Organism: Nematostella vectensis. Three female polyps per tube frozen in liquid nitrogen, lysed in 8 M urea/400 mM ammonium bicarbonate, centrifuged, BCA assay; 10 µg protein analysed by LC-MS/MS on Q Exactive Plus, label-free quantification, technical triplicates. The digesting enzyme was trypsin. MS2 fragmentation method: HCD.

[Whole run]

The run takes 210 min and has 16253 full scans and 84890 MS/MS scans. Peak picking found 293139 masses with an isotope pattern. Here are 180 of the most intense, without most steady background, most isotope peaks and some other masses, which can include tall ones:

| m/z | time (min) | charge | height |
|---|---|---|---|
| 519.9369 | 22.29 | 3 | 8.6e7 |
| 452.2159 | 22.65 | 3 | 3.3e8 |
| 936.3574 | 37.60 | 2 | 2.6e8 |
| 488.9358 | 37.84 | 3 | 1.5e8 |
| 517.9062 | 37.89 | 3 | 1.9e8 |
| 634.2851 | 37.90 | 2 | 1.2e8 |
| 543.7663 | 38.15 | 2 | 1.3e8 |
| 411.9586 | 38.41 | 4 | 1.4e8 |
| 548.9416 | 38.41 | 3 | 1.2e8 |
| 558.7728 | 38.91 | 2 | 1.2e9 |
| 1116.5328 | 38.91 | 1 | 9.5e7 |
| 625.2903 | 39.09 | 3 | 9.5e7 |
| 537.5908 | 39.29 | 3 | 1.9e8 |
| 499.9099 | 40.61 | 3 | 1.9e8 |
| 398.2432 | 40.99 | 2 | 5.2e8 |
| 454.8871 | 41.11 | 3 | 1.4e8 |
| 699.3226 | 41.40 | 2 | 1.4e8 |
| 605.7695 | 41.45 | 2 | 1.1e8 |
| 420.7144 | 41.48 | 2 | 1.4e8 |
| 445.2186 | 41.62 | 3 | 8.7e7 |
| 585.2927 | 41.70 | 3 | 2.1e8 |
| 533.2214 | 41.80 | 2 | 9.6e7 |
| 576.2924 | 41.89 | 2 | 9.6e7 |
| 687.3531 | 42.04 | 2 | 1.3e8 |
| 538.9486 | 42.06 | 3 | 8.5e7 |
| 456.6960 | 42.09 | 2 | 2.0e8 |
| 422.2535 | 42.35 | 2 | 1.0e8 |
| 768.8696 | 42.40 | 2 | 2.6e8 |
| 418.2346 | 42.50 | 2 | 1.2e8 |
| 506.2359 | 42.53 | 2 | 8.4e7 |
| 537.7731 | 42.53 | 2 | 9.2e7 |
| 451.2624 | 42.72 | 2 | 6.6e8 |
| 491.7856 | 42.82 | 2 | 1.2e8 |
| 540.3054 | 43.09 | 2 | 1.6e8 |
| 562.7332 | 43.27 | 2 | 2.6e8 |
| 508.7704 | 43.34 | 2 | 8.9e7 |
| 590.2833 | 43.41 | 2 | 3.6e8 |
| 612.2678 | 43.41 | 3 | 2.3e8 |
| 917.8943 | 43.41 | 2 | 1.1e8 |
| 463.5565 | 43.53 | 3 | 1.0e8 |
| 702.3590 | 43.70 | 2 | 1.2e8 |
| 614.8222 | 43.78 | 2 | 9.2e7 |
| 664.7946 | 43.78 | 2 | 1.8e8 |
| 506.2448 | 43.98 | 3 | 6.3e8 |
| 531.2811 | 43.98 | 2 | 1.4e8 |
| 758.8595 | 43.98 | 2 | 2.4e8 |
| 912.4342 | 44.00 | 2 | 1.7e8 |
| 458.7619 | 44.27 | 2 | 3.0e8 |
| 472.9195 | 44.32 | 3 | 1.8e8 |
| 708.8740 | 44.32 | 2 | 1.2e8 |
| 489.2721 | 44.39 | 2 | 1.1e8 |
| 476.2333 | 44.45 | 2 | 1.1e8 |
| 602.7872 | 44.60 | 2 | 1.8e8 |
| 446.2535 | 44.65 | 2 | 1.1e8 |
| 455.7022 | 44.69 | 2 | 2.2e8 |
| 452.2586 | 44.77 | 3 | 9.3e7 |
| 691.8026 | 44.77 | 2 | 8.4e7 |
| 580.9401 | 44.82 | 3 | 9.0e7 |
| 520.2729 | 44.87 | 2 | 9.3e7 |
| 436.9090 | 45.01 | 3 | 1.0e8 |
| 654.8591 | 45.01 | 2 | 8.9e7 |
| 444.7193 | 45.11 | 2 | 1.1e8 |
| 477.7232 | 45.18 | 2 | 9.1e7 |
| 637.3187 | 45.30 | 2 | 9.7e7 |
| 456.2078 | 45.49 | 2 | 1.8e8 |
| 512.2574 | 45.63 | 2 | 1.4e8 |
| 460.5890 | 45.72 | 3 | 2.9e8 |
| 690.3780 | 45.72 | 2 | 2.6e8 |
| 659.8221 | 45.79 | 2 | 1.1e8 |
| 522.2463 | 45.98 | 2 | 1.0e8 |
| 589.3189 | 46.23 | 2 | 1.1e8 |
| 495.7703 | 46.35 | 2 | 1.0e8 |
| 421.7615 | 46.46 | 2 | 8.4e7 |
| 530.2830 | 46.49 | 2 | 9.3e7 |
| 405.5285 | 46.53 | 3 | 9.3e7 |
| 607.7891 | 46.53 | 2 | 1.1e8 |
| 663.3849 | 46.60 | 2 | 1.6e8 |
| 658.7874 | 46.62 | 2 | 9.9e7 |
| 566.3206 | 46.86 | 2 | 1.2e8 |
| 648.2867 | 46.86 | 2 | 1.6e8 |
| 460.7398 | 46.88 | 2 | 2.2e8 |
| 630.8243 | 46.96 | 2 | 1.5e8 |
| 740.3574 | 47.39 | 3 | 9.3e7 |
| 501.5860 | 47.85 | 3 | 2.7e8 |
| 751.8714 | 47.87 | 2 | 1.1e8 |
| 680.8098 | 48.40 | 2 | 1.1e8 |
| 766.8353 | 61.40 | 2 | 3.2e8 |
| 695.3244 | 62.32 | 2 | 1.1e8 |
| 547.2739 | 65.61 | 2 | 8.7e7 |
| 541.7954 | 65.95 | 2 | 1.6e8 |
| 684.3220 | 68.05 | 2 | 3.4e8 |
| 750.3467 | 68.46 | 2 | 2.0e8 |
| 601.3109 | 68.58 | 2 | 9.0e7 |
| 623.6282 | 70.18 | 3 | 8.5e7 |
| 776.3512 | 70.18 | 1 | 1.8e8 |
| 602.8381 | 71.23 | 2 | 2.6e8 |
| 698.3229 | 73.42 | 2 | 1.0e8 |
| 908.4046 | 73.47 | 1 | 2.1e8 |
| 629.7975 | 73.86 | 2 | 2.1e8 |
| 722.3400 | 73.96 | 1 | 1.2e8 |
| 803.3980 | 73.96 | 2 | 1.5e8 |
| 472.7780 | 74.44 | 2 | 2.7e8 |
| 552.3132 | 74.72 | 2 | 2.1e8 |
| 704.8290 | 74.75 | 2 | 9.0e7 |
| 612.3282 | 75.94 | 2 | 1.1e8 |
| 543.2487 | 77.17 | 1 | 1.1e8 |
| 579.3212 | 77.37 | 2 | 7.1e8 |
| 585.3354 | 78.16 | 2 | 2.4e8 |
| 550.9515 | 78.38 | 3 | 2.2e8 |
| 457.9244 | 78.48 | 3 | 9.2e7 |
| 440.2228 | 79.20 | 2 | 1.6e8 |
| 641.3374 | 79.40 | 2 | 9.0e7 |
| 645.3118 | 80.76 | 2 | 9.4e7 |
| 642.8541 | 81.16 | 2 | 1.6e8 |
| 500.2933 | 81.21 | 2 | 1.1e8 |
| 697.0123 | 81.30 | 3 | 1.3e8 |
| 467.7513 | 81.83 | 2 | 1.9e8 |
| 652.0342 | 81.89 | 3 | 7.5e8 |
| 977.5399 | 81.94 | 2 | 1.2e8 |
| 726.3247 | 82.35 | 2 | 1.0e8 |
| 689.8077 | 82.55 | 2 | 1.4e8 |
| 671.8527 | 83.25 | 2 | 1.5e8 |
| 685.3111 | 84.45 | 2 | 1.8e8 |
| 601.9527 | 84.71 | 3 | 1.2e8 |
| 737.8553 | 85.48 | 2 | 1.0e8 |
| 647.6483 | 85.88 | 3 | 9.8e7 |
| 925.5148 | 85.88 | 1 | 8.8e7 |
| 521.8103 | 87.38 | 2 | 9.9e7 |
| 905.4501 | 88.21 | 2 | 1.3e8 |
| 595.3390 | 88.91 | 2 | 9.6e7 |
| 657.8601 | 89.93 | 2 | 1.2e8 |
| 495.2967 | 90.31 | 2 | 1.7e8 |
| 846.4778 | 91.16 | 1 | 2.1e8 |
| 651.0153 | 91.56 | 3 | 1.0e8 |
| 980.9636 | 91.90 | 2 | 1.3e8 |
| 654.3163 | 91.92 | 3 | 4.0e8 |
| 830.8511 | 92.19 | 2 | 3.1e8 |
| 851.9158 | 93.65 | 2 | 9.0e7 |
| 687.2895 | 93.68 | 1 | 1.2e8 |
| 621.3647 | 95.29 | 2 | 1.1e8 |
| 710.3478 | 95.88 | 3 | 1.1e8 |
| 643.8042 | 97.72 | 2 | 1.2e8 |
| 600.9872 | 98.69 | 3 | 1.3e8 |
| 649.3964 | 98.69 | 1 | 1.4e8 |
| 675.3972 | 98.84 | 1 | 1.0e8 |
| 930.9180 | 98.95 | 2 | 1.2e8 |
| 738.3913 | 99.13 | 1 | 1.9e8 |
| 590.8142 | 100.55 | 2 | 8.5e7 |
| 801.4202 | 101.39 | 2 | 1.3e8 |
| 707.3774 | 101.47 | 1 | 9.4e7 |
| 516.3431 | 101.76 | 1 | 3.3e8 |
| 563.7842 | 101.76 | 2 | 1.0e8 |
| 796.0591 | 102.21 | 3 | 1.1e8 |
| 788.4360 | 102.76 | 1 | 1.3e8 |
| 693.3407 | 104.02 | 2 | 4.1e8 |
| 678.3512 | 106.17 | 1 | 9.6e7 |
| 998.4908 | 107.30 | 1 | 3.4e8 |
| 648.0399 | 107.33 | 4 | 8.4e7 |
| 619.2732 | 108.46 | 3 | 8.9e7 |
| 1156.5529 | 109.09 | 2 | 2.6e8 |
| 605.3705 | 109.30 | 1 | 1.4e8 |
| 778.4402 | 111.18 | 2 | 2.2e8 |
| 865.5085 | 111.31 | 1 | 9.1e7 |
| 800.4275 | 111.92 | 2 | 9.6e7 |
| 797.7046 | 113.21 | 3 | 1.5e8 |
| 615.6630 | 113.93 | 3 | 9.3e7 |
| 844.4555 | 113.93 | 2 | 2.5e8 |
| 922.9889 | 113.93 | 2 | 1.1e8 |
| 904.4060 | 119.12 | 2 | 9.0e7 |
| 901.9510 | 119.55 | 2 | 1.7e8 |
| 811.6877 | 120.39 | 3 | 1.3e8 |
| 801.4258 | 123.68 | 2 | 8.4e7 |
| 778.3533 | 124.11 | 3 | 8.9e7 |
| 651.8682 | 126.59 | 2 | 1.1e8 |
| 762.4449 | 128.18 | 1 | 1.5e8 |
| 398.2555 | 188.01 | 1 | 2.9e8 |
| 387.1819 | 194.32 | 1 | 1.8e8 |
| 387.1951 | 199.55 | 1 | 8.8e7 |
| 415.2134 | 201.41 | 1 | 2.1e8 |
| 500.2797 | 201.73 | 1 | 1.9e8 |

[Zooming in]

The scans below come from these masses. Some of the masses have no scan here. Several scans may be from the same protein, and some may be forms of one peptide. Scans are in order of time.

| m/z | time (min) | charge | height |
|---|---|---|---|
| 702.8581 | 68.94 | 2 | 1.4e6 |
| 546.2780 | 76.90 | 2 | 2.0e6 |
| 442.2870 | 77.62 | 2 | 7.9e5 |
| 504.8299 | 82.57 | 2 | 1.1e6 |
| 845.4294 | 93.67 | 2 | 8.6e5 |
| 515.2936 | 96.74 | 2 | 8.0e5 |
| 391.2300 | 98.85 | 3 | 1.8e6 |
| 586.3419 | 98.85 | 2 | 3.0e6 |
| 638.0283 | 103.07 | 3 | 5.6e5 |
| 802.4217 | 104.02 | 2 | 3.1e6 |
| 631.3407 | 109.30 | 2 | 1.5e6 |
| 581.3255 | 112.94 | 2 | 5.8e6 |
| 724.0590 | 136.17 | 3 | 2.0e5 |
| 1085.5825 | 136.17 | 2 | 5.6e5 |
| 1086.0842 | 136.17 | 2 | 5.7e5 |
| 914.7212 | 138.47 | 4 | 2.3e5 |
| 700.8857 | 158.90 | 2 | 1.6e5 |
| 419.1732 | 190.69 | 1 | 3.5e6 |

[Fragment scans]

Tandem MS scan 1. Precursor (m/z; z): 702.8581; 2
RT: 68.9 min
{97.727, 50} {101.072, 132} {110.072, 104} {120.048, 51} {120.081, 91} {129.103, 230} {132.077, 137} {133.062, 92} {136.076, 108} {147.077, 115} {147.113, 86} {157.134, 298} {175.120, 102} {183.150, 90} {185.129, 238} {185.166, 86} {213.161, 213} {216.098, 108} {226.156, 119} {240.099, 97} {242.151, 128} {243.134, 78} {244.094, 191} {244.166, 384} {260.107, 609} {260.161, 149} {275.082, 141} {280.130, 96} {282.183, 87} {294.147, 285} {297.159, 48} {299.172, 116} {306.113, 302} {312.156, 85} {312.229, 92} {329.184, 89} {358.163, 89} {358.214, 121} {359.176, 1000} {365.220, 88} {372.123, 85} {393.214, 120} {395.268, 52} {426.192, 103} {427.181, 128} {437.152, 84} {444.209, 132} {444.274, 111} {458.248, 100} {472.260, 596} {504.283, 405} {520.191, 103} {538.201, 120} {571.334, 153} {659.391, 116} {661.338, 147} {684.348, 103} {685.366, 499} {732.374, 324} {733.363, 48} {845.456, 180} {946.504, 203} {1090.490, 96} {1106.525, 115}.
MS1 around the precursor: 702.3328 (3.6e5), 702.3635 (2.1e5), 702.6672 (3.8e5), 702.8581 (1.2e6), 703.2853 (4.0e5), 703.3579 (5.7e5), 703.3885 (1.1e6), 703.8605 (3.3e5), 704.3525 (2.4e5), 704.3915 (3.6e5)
Leading candidate: ALNC[Carbamidomethyl]TIASQAMPK [0.99]
Source protein: T-complex protein 1 subunit alpha (NEMVEDRAFT_v1g109595, A7S924)
Peaks accounted for: 101.07 [imm(Q)], 129.10 [y1-H2O+], 147.11 [y1+], 157.13 [a2+], 185.13 [b2+], 226.16 [y2-H2O+], 244.17 [y2+], 299.17 [b3+], 661.34 [y6+], 732.37 [y7+], 845.46 [y8+], 946.50 [y9+]

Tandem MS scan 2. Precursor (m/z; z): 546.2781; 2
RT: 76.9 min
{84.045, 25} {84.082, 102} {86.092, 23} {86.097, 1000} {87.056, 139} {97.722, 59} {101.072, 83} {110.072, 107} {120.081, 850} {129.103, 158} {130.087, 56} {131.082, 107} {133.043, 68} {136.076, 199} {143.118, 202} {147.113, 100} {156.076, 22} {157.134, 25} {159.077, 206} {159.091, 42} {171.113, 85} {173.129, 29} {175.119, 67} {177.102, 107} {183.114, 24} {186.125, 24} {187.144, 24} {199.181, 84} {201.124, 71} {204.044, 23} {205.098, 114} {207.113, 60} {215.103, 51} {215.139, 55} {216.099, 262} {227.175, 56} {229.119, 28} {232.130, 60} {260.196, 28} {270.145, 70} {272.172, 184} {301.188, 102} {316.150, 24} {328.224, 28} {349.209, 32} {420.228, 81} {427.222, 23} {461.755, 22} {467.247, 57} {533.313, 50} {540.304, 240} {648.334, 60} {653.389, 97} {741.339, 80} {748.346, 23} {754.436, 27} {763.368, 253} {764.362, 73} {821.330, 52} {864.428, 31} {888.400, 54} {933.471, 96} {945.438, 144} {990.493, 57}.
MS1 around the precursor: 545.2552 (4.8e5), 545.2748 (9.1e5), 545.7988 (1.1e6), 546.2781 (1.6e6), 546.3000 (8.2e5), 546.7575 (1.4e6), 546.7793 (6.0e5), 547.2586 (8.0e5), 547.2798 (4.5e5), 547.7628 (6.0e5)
Leading candidate: TGGIDDLC[Carbamidomethyl]LK [0.99]
Source protein: T-complex protein 1 subunit alpha (NEMVEDRAFT_v1g109595, A7S924)
Peaks accounted for: 84.08 [imm(K-NH3)], 86.10 [imm(L/I)], 129.10 [y1-H2O+], 130.09 [y1-NH3+], 131.08 [a2+], 133.04 [imm(C(cam))], 147.11 [y1+], 159.08 [b2+], 216.10 [b3+], 260.20 [y2+], 420.23 [y3+], 533.31 [y4+], 648.33 [y5+], 763.37 [y6+], 933.47 [y8+], 945.44 [b9+], 990.49 [y9+]

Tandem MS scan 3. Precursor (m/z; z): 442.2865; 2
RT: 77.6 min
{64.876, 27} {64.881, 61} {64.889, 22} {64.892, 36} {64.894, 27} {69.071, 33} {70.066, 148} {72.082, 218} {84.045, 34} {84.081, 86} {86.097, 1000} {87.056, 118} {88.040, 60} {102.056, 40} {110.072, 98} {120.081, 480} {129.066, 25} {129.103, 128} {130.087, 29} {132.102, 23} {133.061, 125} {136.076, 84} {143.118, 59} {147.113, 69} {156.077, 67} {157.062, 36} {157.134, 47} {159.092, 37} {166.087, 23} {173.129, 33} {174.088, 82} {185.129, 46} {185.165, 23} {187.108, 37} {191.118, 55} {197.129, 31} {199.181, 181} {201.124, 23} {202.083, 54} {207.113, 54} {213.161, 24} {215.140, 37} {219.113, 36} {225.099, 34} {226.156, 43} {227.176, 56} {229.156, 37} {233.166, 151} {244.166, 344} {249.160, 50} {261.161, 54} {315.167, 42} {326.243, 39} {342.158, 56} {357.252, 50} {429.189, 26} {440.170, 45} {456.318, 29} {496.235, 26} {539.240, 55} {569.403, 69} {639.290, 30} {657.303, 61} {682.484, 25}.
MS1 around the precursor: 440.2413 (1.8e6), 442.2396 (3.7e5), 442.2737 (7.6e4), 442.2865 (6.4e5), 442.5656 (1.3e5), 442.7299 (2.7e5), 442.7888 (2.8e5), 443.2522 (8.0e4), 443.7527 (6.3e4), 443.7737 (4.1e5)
Leading candidate: NSLLVIPK [0.90]; NSILVLPK [0.05]
Mass alone cannot separate the I and L versions.
Source protein: T-complex protein 1 subunit alpha (NEMVEDRAFT_v1g109595, A7S924)
Peaks accounted for, assuming the first: 70.07 [imm(P)], 72.08 [imm(V)], 84.08 [imm(K-NH3)], 86.10 [imm(L/I)], 87.06 [a1+], 129.10 [y1-H2O+], 130.09 [y1-NH3+], 147.11 [y1+], 173.13 [internal-SL-CO], 174.09 [a2+], 185.17 [internal-LV-CO], 199.18 [internal-LL-CO], 201.12 [internal-SL], 202.08 [b2+], 213.16 [internal-LV], 226.16 [y2-H2O+], 227.18 [internal-LL], 244.17 [y2+], 315.17 [b3+], 326.24 [internal-LLV], 357.25 [y3+], 456.32 [y4+], 569.40 [y5+], 682.48 [y6+]

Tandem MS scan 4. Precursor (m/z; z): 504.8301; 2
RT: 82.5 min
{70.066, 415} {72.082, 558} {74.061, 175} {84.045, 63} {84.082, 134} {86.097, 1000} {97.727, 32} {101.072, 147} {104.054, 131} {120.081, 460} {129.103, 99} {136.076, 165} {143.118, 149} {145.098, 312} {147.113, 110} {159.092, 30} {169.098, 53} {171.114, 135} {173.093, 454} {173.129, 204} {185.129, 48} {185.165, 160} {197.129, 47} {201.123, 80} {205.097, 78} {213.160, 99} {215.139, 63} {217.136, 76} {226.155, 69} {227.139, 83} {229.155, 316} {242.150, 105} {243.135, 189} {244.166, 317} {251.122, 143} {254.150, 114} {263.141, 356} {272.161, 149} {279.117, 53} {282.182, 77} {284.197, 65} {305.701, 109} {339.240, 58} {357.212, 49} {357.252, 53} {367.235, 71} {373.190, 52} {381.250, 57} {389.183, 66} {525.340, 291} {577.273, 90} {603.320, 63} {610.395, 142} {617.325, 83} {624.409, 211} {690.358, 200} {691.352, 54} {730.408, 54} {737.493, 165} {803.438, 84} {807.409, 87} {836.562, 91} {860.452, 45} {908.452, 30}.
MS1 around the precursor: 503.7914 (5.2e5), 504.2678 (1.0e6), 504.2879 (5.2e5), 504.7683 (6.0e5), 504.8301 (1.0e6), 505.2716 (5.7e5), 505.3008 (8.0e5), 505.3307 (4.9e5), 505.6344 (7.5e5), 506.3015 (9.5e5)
Leading candidate: TAVIVPALPK [0.99]
Source protein: Acyl-CoA synthetase short-chain family member 3, mitochondrial (NEMVEDRAFT_v1g158601, A7RH51)
Peaks accounted for: 70.07 [imm(P)], 72.08 [imm(V)], 74.06 [a1+], 84.08 [imm(K-NH3)], 86.10 [imm(L/I)], 129.10 [y1-H2O+], 143.12 [internal-AV-CO], 145.10 [a2+], 147.11 [y1+], 169.10 [internal-PA], 171.11 [internal-AV], 173.09 [b2+], 185.13 [internal-AL], 185.17 [internal-VI-CO], 197.13 [internal-VP], 213.16 [internal-VI], 226.16 [y2-H2O+], 227.14 [y2-NH3+], 244.17 [y2+], 254.15 [b3-H2O+], 272.16 [b3+], 282.18 [internal-PAL], 284.20 [internal-AVI], 339.24 [y3-H2O+], 357.25 [y3+], 367.24 [b4-H2O+], 381.25 [internal-IVPA], 525.34 [y5+], 624.41 [y6+], 737.49 [y7+], 836.56 [y8+]

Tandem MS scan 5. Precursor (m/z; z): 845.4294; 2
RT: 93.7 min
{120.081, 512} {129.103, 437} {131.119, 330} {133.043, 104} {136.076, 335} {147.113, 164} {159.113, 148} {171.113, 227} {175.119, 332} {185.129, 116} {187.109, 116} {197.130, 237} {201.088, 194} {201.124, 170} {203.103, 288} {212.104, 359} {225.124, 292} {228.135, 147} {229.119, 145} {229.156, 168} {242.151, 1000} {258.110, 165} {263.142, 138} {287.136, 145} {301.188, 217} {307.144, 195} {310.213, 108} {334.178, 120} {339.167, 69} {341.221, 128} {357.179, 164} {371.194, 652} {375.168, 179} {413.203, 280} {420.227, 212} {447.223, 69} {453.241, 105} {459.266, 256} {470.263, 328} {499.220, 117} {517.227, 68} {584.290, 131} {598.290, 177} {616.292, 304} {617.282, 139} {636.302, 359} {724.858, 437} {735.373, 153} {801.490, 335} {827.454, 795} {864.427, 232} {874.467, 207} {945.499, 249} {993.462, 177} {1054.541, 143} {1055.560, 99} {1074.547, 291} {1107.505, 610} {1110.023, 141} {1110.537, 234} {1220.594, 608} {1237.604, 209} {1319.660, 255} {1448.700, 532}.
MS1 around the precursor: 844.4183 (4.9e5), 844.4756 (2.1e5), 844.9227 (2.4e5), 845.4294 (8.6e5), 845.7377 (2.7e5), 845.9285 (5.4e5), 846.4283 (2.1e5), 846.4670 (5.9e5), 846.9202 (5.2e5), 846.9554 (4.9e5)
Leading candidate: LQEVINEEVSELC[Carbamidomethyl]K [0.99]
Source protein: Uncharacterized protein (NEMVEDRAFT_v1g107875, A7S7U4)
Peaks accounted for: 129.10 [y1-H2O+], 133.04 [imm(C(cam))], 147.11 [y1+], 225.12 [b2-NH3+], 242.15 [b2+], 307.14 [y2+], 339.17 [internal-QEV-H2O], 357.18 [internal-QEV], 371.19 [b3+], 420.23 [y3+], 453.24 [b4-NH3+], 470.26 [b4+], 636.30 [y5+], 724.86 [y12++], 735.37 [y6+], 864.43 [y7+], 993.46 [y8+], 1054.54 [b9+], 1107.51 [y9+], 1220.59 [y10+], 1319.66 [y11+], 1448.70 [y12+]

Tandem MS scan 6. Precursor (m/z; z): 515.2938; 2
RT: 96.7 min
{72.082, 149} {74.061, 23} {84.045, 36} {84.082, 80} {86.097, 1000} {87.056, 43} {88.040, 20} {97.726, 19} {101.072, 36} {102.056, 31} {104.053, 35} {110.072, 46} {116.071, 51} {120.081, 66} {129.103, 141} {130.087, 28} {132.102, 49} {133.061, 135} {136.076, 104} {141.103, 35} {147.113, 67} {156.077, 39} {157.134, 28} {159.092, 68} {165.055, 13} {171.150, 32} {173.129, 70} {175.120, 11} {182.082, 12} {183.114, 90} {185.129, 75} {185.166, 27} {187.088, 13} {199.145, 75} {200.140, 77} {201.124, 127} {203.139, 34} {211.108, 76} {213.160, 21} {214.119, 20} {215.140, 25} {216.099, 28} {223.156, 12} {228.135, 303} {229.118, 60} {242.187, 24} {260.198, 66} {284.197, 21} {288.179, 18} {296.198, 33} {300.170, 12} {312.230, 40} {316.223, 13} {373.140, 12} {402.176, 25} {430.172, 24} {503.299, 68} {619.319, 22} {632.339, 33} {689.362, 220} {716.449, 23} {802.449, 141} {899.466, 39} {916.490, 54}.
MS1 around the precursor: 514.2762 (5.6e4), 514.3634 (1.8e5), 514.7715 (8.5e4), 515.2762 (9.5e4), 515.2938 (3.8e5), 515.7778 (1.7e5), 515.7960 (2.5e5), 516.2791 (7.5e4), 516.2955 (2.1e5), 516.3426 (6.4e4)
Leading candidate: LNIGEGWLK [0.99]
Source protein: Uncharacterized protein (NEMVEDRAFT_v1g107875, A7S7U4)
Peaks accounted for: 84.05 [imm(E-H2O)], 84.08 [imm(K-NH3)], 86.10 [imm(L/I)], 87.06 [imm(N)], 102.06 [imm(E)], 129.10 [y1-H2O+], 130.09 [y1-NH3+], 147.11 [y1+], 159.09 [imm(W)], 200.14 [a2+], 211.11 [b2-NH3+], 228.14 [b2+], 242.19 [y2-H2O+], 260.20 [y2+], 300.17 [internal-WL], 430.17 [internal-GEGW], 503.30 [y4+], 632.34 [y5+], 689.36 [y6+], 802.45 [y7+], 899.47 [y8-NH3+], 916.49 [y8+]

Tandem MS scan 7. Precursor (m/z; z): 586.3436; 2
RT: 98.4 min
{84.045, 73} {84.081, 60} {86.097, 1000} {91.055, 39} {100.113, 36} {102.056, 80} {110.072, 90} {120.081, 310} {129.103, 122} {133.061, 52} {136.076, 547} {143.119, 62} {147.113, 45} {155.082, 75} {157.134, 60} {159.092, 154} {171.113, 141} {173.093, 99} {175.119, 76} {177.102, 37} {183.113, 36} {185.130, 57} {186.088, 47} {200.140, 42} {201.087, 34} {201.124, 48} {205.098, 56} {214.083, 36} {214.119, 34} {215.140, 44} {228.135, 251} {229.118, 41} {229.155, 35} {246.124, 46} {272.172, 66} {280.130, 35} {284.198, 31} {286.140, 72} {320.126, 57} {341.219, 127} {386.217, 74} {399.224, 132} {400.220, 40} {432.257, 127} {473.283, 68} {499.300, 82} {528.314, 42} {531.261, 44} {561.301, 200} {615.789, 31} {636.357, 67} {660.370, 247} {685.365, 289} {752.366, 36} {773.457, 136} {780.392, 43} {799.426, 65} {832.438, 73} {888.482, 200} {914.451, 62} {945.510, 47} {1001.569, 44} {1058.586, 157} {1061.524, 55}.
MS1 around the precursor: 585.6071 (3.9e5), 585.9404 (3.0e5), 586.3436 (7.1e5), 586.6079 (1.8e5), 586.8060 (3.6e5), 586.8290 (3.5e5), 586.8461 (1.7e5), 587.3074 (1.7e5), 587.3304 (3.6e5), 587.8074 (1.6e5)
Leading candidate: IGLDLVEGTVR [0.99]
Source protein: T-complex protein 1 subunit alpha (NEMVEDRAFT_v1g109595, A7S924)
Peaks accounted for: 84.05 [imm(E-H2O)], 86.10 [imm(L/I)], 102.06 [imm(E)], 143.12 [a2+], 171.11 [b2+], 175.12 [y1+], 284.20 [b3+], 286.14 [internal-GLD], 399.22 [b4+], 432.26 [y4+], 561.30 [y5+], 660.37 [y6+], 773.46 [y7+], 888.48 [y8+], 1001.57 [y9+], 1058.59 [y10+]

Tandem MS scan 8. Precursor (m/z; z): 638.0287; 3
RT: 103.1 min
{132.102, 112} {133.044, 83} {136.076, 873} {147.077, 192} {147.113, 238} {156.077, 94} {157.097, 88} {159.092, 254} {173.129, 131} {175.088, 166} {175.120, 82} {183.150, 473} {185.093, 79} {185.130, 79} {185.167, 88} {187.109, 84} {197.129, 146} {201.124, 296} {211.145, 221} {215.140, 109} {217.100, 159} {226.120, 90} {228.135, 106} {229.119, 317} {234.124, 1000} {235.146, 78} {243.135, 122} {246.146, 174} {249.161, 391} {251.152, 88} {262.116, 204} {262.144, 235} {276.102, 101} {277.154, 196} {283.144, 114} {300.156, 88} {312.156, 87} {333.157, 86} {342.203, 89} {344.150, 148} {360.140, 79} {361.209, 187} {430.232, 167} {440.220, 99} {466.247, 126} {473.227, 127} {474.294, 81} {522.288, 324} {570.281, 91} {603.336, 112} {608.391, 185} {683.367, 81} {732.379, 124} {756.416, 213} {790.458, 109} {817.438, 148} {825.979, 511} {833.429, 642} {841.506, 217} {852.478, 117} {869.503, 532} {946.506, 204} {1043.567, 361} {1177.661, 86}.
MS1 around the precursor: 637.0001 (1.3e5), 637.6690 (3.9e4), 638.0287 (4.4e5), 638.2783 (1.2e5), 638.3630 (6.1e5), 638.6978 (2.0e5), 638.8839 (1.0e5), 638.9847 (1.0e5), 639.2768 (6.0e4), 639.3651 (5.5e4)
Leading candidate: NFAGRPLLPITEEIVDK [0.99]
Source protein: Uncharacterized protein (NEMVEDRAFT_v1g107875, A7S7U4)
Peaks accounted for: 147.11 [y1+], 183.15 [internal-PL-CO], 197.13 [internal-IT-H2O], 211.15 [internal-PL], 215.14 [internal-IT], 234.12 [a2+], 243.14 [internal-EI], 262.12 [b2+], 262.14 [y2+], 333.16 [b3+], 342.20 [internal-EIV], 360.14 [internal-TEE], 361.21 [y3+], 473.23 [internal-ITEE], 474.29 [y4+], 522.29 [y9++], 570.28 [internal-PITEE], 603.34 [y5+], 683.37 [internal-PITEEI], 732.38 [y6+], 756.42 [b7+], 790.46 [y14++], 833.43 [y7+], 841.51 [a8+], 852.48 [b8-NH3+], 869.50 [b8+], 946.51 [y8+], 1043.57 [y9+]

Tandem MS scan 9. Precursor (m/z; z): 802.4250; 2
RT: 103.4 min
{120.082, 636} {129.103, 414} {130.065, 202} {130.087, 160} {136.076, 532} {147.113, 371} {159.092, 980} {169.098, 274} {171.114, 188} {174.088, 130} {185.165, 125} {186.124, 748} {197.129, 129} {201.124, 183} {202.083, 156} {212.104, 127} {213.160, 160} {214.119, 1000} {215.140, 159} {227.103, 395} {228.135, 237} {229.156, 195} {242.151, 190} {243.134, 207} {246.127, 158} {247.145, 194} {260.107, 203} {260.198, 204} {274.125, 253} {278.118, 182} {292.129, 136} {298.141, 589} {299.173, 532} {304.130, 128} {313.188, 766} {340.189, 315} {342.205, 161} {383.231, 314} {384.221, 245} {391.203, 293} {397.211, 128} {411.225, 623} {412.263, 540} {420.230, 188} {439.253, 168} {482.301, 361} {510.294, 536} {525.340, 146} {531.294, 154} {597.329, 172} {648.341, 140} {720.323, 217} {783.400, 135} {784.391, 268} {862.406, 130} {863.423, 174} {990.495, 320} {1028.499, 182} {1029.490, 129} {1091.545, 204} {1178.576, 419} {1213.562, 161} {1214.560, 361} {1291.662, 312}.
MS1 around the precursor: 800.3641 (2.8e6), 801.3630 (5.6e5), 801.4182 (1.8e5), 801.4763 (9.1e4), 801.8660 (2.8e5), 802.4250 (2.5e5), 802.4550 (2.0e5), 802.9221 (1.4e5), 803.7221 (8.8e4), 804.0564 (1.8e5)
Relative to scan 2, this peptide measures about 512.29 Da heavier. Recurring here: that scan's y1+, y2+, y3+, y5+ and y9+.
Leading candidate: NVVLSTGGIDDLC[Carbamidomethyl]LK [0.99]
Source protein: T-complex protein 1 subunit alpha (NEMVEDRAFT_v1g109595, A7S924)
Peaks accounted for: 129.10 [y1-H2O+], 130.09 [y1-NH3+], 147.11 [y1+], 186.12 [a2+], 214.12 [b2+], 228.14 [internal-GGI], 260.20 [y2+], 313.19 [b3+], 420.23 [y3+], 597.33 [b6-NH3+], 648.34 [y5+], 990.50 [y9+], 1091.55 [y10+], 1178.58 [y11+], 1291.66 [y12+]

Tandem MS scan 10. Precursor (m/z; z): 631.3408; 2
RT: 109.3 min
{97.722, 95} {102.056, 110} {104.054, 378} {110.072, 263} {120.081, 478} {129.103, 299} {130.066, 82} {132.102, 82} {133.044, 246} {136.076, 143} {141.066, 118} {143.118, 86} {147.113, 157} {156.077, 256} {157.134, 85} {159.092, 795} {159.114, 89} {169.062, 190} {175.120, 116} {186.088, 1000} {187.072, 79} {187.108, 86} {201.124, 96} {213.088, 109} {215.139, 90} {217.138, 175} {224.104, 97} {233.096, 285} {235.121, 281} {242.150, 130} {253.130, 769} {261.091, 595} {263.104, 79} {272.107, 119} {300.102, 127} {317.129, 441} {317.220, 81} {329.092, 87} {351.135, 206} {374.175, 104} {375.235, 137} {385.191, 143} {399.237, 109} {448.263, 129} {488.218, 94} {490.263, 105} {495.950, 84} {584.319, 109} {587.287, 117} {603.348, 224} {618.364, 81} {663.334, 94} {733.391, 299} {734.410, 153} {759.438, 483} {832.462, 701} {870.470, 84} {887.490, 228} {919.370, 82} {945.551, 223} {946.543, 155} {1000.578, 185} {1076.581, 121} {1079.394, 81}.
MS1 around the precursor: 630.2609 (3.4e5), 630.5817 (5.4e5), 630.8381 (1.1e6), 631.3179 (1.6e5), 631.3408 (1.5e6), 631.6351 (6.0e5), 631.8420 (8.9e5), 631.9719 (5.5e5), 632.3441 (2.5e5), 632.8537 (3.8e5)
Leading candidate: ANMIVDAVMAVK [0.99]
Source protein: T-complex protein 1 subunit alpha (NEMVEDRAFT_v1g109595, A7S924)
Peaks accounted for: 104.05 [imm(M)], 129.10 [y1-H2O+], 147.11 [y1+], 169.06 [b2-NH3+], 186.09 [b2+], 300.10 [b3-NH3+], 317.13 [b3+], 317.22 [y3+], 448.26 [y4+], 618.36 [y6+], 733.39 [y7+], 832.46 [y8+], 945.55 [y9+], 1076.58 [y10+]

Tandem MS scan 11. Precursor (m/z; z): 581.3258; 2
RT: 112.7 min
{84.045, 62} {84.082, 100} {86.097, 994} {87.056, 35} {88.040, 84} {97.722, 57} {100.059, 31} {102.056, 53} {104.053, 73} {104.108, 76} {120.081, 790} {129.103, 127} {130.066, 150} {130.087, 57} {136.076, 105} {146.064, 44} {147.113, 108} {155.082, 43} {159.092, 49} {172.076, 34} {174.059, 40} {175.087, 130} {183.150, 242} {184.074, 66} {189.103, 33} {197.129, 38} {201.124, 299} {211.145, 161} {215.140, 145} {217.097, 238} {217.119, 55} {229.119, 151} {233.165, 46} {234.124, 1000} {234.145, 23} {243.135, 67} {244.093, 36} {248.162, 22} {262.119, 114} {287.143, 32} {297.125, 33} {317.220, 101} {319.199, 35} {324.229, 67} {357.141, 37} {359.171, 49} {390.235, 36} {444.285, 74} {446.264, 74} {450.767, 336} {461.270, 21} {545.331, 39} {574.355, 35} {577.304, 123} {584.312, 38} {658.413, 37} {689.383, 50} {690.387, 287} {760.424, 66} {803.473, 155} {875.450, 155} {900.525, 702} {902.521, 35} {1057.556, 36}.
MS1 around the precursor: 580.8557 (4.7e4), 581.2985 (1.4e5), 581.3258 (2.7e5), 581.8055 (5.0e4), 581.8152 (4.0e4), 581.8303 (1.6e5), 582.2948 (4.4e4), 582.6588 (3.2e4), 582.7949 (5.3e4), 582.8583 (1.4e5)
Leading candidate: NFPLGTQTRK [0.50]; something else [0.50]
Source protein: Uncharacterized protein (NEMVEDRAFT_v1g222891, A7T673), if the peptide is right
Peaks accounted for: 84.05 [imm(Q-NH3)], 84.08 [imm(K-NH3)], 86.10 [imm(L/I)], 87.06 [a1+], 120.08 [imm(F)], 129.10 [y1-H2O+], 130.09 [y1-NH3+], 147.11 [y1+], 183.15 [internal-PL-CO], 211.15 [internal-PL], 234.12 [a2+], 262.12 [b2+], 359.17 [b3+], 450.77 [y8++], 690.39 [y6+], 803.47 [y7+], 900.53 [y8+]

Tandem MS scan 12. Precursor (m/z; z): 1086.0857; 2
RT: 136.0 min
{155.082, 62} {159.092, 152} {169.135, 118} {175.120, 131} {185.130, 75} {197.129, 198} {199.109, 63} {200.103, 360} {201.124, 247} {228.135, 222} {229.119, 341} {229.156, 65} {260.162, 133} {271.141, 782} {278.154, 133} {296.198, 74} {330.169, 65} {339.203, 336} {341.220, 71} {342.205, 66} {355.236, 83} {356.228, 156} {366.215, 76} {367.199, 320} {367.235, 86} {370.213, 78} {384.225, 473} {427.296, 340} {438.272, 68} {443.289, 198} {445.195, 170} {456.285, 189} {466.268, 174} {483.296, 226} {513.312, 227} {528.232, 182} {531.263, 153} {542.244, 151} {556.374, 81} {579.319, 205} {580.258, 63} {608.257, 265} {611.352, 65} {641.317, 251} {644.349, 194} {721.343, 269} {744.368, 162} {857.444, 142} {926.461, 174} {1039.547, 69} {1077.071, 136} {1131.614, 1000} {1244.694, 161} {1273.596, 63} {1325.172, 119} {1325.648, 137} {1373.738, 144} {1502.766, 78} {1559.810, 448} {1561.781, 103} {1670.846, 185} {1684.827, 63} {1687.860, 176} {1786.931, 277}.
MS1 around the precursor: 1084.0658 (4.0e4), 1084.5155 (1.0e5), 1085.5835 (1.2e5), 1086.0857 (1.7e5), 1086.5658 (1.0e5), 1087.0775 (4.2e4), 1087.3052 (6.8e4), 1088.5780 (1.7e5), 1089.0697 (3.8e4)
Leading candidate: QAAIVQGEEIPNDILSTIMK picked at isotope +1 [0.99]
Source protein: Cholesterol 24-hydroxylase (NEMVEDRAFT_v1g180149, A7RNE6)
Peaks accounted for: 185.13 [internal-AI], 200.10 [b2+], 201.12 [internal-LS], 228.14 [internal-VQ], 229.12 [internal-DI], 271.14 [b3+], 278.15 [y2+], 341.22 [internal-IVQ], 342.21 [internal-DIL], 355.24 [internal-AAIV], 356.23 [a4+], 366.22 [b4-H2O+], 367.20 [b4-NH3+], 384.23 [b4+], 466.27 [b5-NH3+], 483.30 [b5+], 579.32 [y5+], 611.35 [b6+], 926.46 [b9+], 1039.55 [b10+], 1077.07 [p-NH3++], 1131.61 [y10+], 1244.69 [y11+], 1373.74 [y12+], 1559.81 [y14+], 1670.85 [y15-NH3+], 1687.86 [y15+], 1786.93 [y16+]

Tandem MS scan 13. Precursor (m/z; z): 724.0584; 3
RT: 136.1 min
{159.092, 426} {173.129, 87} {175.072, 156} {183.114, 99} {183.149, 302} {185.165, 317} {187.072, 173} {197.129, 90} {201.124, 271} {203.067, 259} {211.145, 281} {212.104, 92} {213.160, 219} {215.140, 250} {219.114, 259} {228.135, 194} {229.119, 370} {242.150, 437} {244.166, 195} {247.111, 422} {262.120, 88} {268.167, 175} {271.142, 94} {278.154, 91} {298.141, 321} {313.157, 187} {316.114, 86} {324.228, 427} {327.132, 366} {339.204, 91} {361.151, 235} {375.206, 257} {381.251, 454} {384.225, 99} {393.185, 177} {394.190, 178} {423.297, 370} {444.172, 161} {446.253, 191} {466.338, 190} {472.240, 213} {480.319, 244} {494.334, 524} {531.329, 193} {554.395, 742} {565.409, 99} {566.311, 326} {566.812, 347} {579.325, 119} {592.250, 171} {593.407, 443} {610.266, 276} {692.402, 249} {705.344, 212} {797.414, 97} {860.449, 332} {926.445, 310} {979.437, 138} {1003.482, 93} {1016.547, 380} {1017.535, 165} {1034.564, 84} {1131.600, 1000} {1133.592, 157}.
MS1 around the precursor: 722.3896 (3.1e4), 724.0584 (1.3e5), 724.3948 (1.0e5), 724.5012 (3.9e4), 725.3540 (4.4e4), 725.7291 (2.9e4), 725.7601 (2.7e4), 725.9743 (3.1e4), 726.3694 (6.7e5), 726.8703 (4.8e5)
Leading candidate: QAAIVQGEEIPNDILSTIMK [0.90]
Source protein: Cholesterol 24-hydroxylase (NEMVEDRAFT_v1g180149, A7RNE6)
Peaks accounted for: 271.14 [b3+], 278.15 [y2+], 384.23 [b4+], 566.31 [y10++], 566.81 [y10++ isotope], 579.33 [y5+], 692.40 [y6+], 797.41 [b8+], 926.45 [b9+], 1016.55 [y9-H2O+], 1017.54 [y9-NH3+], 1034.56 [y9+], 1131.60 [y10+]

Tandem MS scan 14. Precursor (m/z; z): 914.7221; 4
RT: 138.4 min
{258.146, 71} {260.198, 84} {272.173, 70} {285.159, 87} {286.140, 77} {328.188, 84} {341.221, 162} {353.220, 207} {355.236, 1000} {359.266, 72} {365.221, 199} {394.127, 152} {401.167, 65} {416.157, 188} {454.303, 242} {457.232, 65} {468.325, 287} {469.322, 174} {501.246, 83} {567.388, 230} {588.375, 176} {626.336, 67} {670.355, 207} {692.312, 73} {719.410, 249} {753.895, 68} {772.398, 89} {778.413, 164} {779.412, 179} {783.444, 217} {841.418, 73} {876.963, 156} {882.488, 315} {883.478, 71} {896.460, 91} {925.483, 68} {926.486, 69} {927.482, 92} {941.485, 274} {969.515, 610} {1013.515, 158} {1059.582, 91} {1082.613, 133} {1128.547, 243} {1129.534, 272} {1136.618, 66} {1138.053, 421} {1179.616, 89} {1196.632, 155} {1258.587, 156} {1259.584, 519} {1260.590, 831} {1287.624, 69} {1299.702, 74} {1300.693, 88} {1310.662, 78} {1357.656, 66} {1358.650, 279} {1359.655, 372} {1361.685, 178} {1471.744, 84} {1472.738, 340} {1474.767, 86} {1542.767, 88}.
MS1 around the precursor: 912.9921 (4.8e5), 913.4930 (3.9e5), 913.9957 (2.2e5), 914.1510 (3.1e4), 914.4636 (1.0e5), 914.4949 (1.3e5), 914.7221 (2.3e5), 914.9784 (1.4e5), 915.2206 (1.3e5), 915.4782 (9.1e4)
Leading candidate: VVEEVDKVIGSHVDFVEYDDLANLSYMTQVLK picked at isotope +1 [0.90]
Source protein: Cholesterol 24-hydroxylase (NEMVEDRAFT_v1g180149, A7RNE6)
Peaks accounted for: 258.15 [internal-IGS], 260.20 [y2+], 328.19 [b3+], 341.22 [internal-QVL], 359.27 [y3+], 394.13 [internal-YDD], 457.23 [b4+], 588.38 [y5+], 719.41 [y6+], 753.90 [b14++], 876.96 [b16++], 882.49 [y7+], 941.49 [b17++], 969.52 [y8+], 1082.61 [y9+], 1129.53 [b20-NH3++], 1138.05 [b20++], 1179.62 [y10-NH3+], 1196.63 [y10+]

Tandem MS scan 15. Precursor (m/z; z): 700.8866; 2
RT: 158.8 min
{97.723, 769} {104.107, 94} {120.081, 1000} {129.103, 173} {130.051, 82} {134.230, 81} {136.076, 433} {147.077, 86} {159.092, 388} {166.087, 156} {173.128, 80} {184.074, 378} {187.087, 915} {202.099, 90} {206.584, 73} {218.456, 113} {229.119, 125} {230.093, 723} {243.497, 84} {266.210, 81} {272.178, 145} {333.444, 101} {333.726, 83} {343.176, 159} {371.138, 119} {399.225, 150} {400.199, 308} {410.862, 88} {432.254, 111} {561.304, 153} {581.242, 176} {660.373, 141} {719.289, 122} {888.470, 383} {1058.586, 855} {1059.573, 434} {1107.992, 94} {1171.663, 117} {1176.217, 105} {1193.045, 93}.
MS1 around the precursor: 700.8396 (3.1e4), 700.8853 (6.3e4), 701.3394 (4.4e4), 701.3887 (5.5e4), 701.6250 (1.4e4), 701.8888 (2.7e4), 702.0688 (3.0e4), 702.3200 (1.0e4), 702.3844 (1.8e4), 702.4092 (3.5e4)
Compared with scan 7, this peptide measures about 229.09 Da heavier. The peaks in common include scan 7's y4+, y5+, y6+, y8+ and y10+. Moved by the same mass: scan 7's b2+ to 400.20 (b3+ here).
Leading candidate: [Carbamyl]-WIGLDLVEGTVR [0.90]
Source protein: T-complex protein 1 subunit alpha (NEMVEDRAFT_v1g109595, A7S924)
Peaks accounted for: 159.09 [imm(W)], 202.10 [a1+], 230.09 [b1+], 343.18 [b2+], 399.23 [internal-IGLD], 400.20 [b3+], 432.25 [y4+], 561.30 [y5+], 660.37 [y6+], 888.47 [y8+], 1058.59 [y10+], 1171.66 [y11+]

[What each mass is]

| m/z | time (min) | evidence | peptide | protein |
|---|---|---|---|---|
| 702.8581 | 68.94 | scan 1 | ALNC[Carbamidomethyl]TIASQAMPK | T-complex protein 1 subunit alpha (A7S924) |
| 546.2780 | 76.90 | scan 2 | TGGIDDLC[Carbamidomethyl]LK | T-complex protein 1 subunit alpha (A7S924) |
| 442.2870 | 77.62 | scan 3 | NSLLVIPK | T-complex protein 1 subunit alpha (A7S924) |
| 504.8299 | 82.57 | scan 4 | TAVIVPALPK | Acyl-CoA synthetase short-chain family member 3, mitochondrial (A7RH51) |
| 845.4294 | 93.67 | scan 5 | LQEVINEEVSELC[Carbamidomethyl]K | Uncharacterized protein (A7S7U4) |
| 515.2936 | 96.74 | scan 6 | LNIGEGWLK | Uncharacterized protein (A7S7U4) |
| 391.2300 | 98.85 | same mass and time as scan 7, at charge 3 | IGLDLVEGTVR | T-complex protein 1 subunit alpha (A7S924) |
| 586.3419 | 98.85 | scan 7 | IGLDLVEGTVR | T-complex protein 1 subunit alpha (A7S924) |
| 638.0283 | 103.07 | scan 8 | NFAGRPLLPITEEIVDK | Uncharacterized protein (A7S7U4) |
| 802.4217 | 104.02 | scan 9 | NVVLSTGGIDDLC[Carbamidomethyl]LK | T-complex protein 1 subunit alpha (A7S924) |
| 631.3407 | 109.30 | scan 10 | ANMIVDAVMAVK | T-complex protein 1 subunit alpha (A7S924) |
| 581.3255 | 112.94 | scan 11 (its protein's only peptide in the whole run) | NFPLGTQTRK (uncertain) | Uncharacterized protein (A7T673), if the peptide is right (rests on one peptide) |
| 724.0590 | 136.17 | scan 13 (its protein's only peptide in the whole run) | QAAIVQGEEIPNDILSTIMK | Cholesterol 24-hydroxylase (A7RNE6) (rests on one peptide) |
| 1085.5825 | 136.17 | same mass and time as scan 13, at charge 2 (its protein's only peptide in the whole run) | QAAIVQGEEIPNDILSTIMK | Cholesterol 24-hydroxylase (A7RNE6) (rests on one peptide) |
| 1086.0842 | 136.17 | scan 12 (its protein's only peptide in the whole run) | QAAIVQGEEIPNDILSTIMK picked at isotope +1 | Cholesterol 24-hydroxylase (A7RNE6) (rests on one peptide) |
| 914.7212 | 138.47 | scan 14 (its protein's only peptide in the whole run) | VVEEVDKVIGSHVDFVEYDDLANLSYMTQVLK picked at isotope +1 | Cholesterol 24-hydroxylase (A7RNE6) (rests on one peptide) |
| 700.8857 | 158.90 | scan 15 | [Carbamyl]-WIGLDLVEGTVR | T-complex protein 1 subunit alpha (A7S924) |
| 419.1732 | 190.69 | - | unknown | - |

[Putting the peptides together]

- Scans 1, 2, 3, 7, 9, 10 and 15: 7 peptides of T-complex protein 1 subunit alpha (NEMVEDRAFT_v1g109595, A7S924). These scans cover residues 119-130, 165-177, 234-248, 393-400 and 435-446 of its 504 residues.
- Scans 5, 6 and 8: 3 peptides of Uncharacterized protein (NEMVEDRAFT_v1g107875, A7S7U4). These scans cover residues 62-78, 112-125 and 178-186 of its 470 residues.
- Scans 12, 13 and 14: 2 peptides of Cholesterol 24-hydroxylase (NEMVEDRAFT_v1g180149, A7RNE6). These scans cover residues 266-285 and 334-365 of its 498 residues.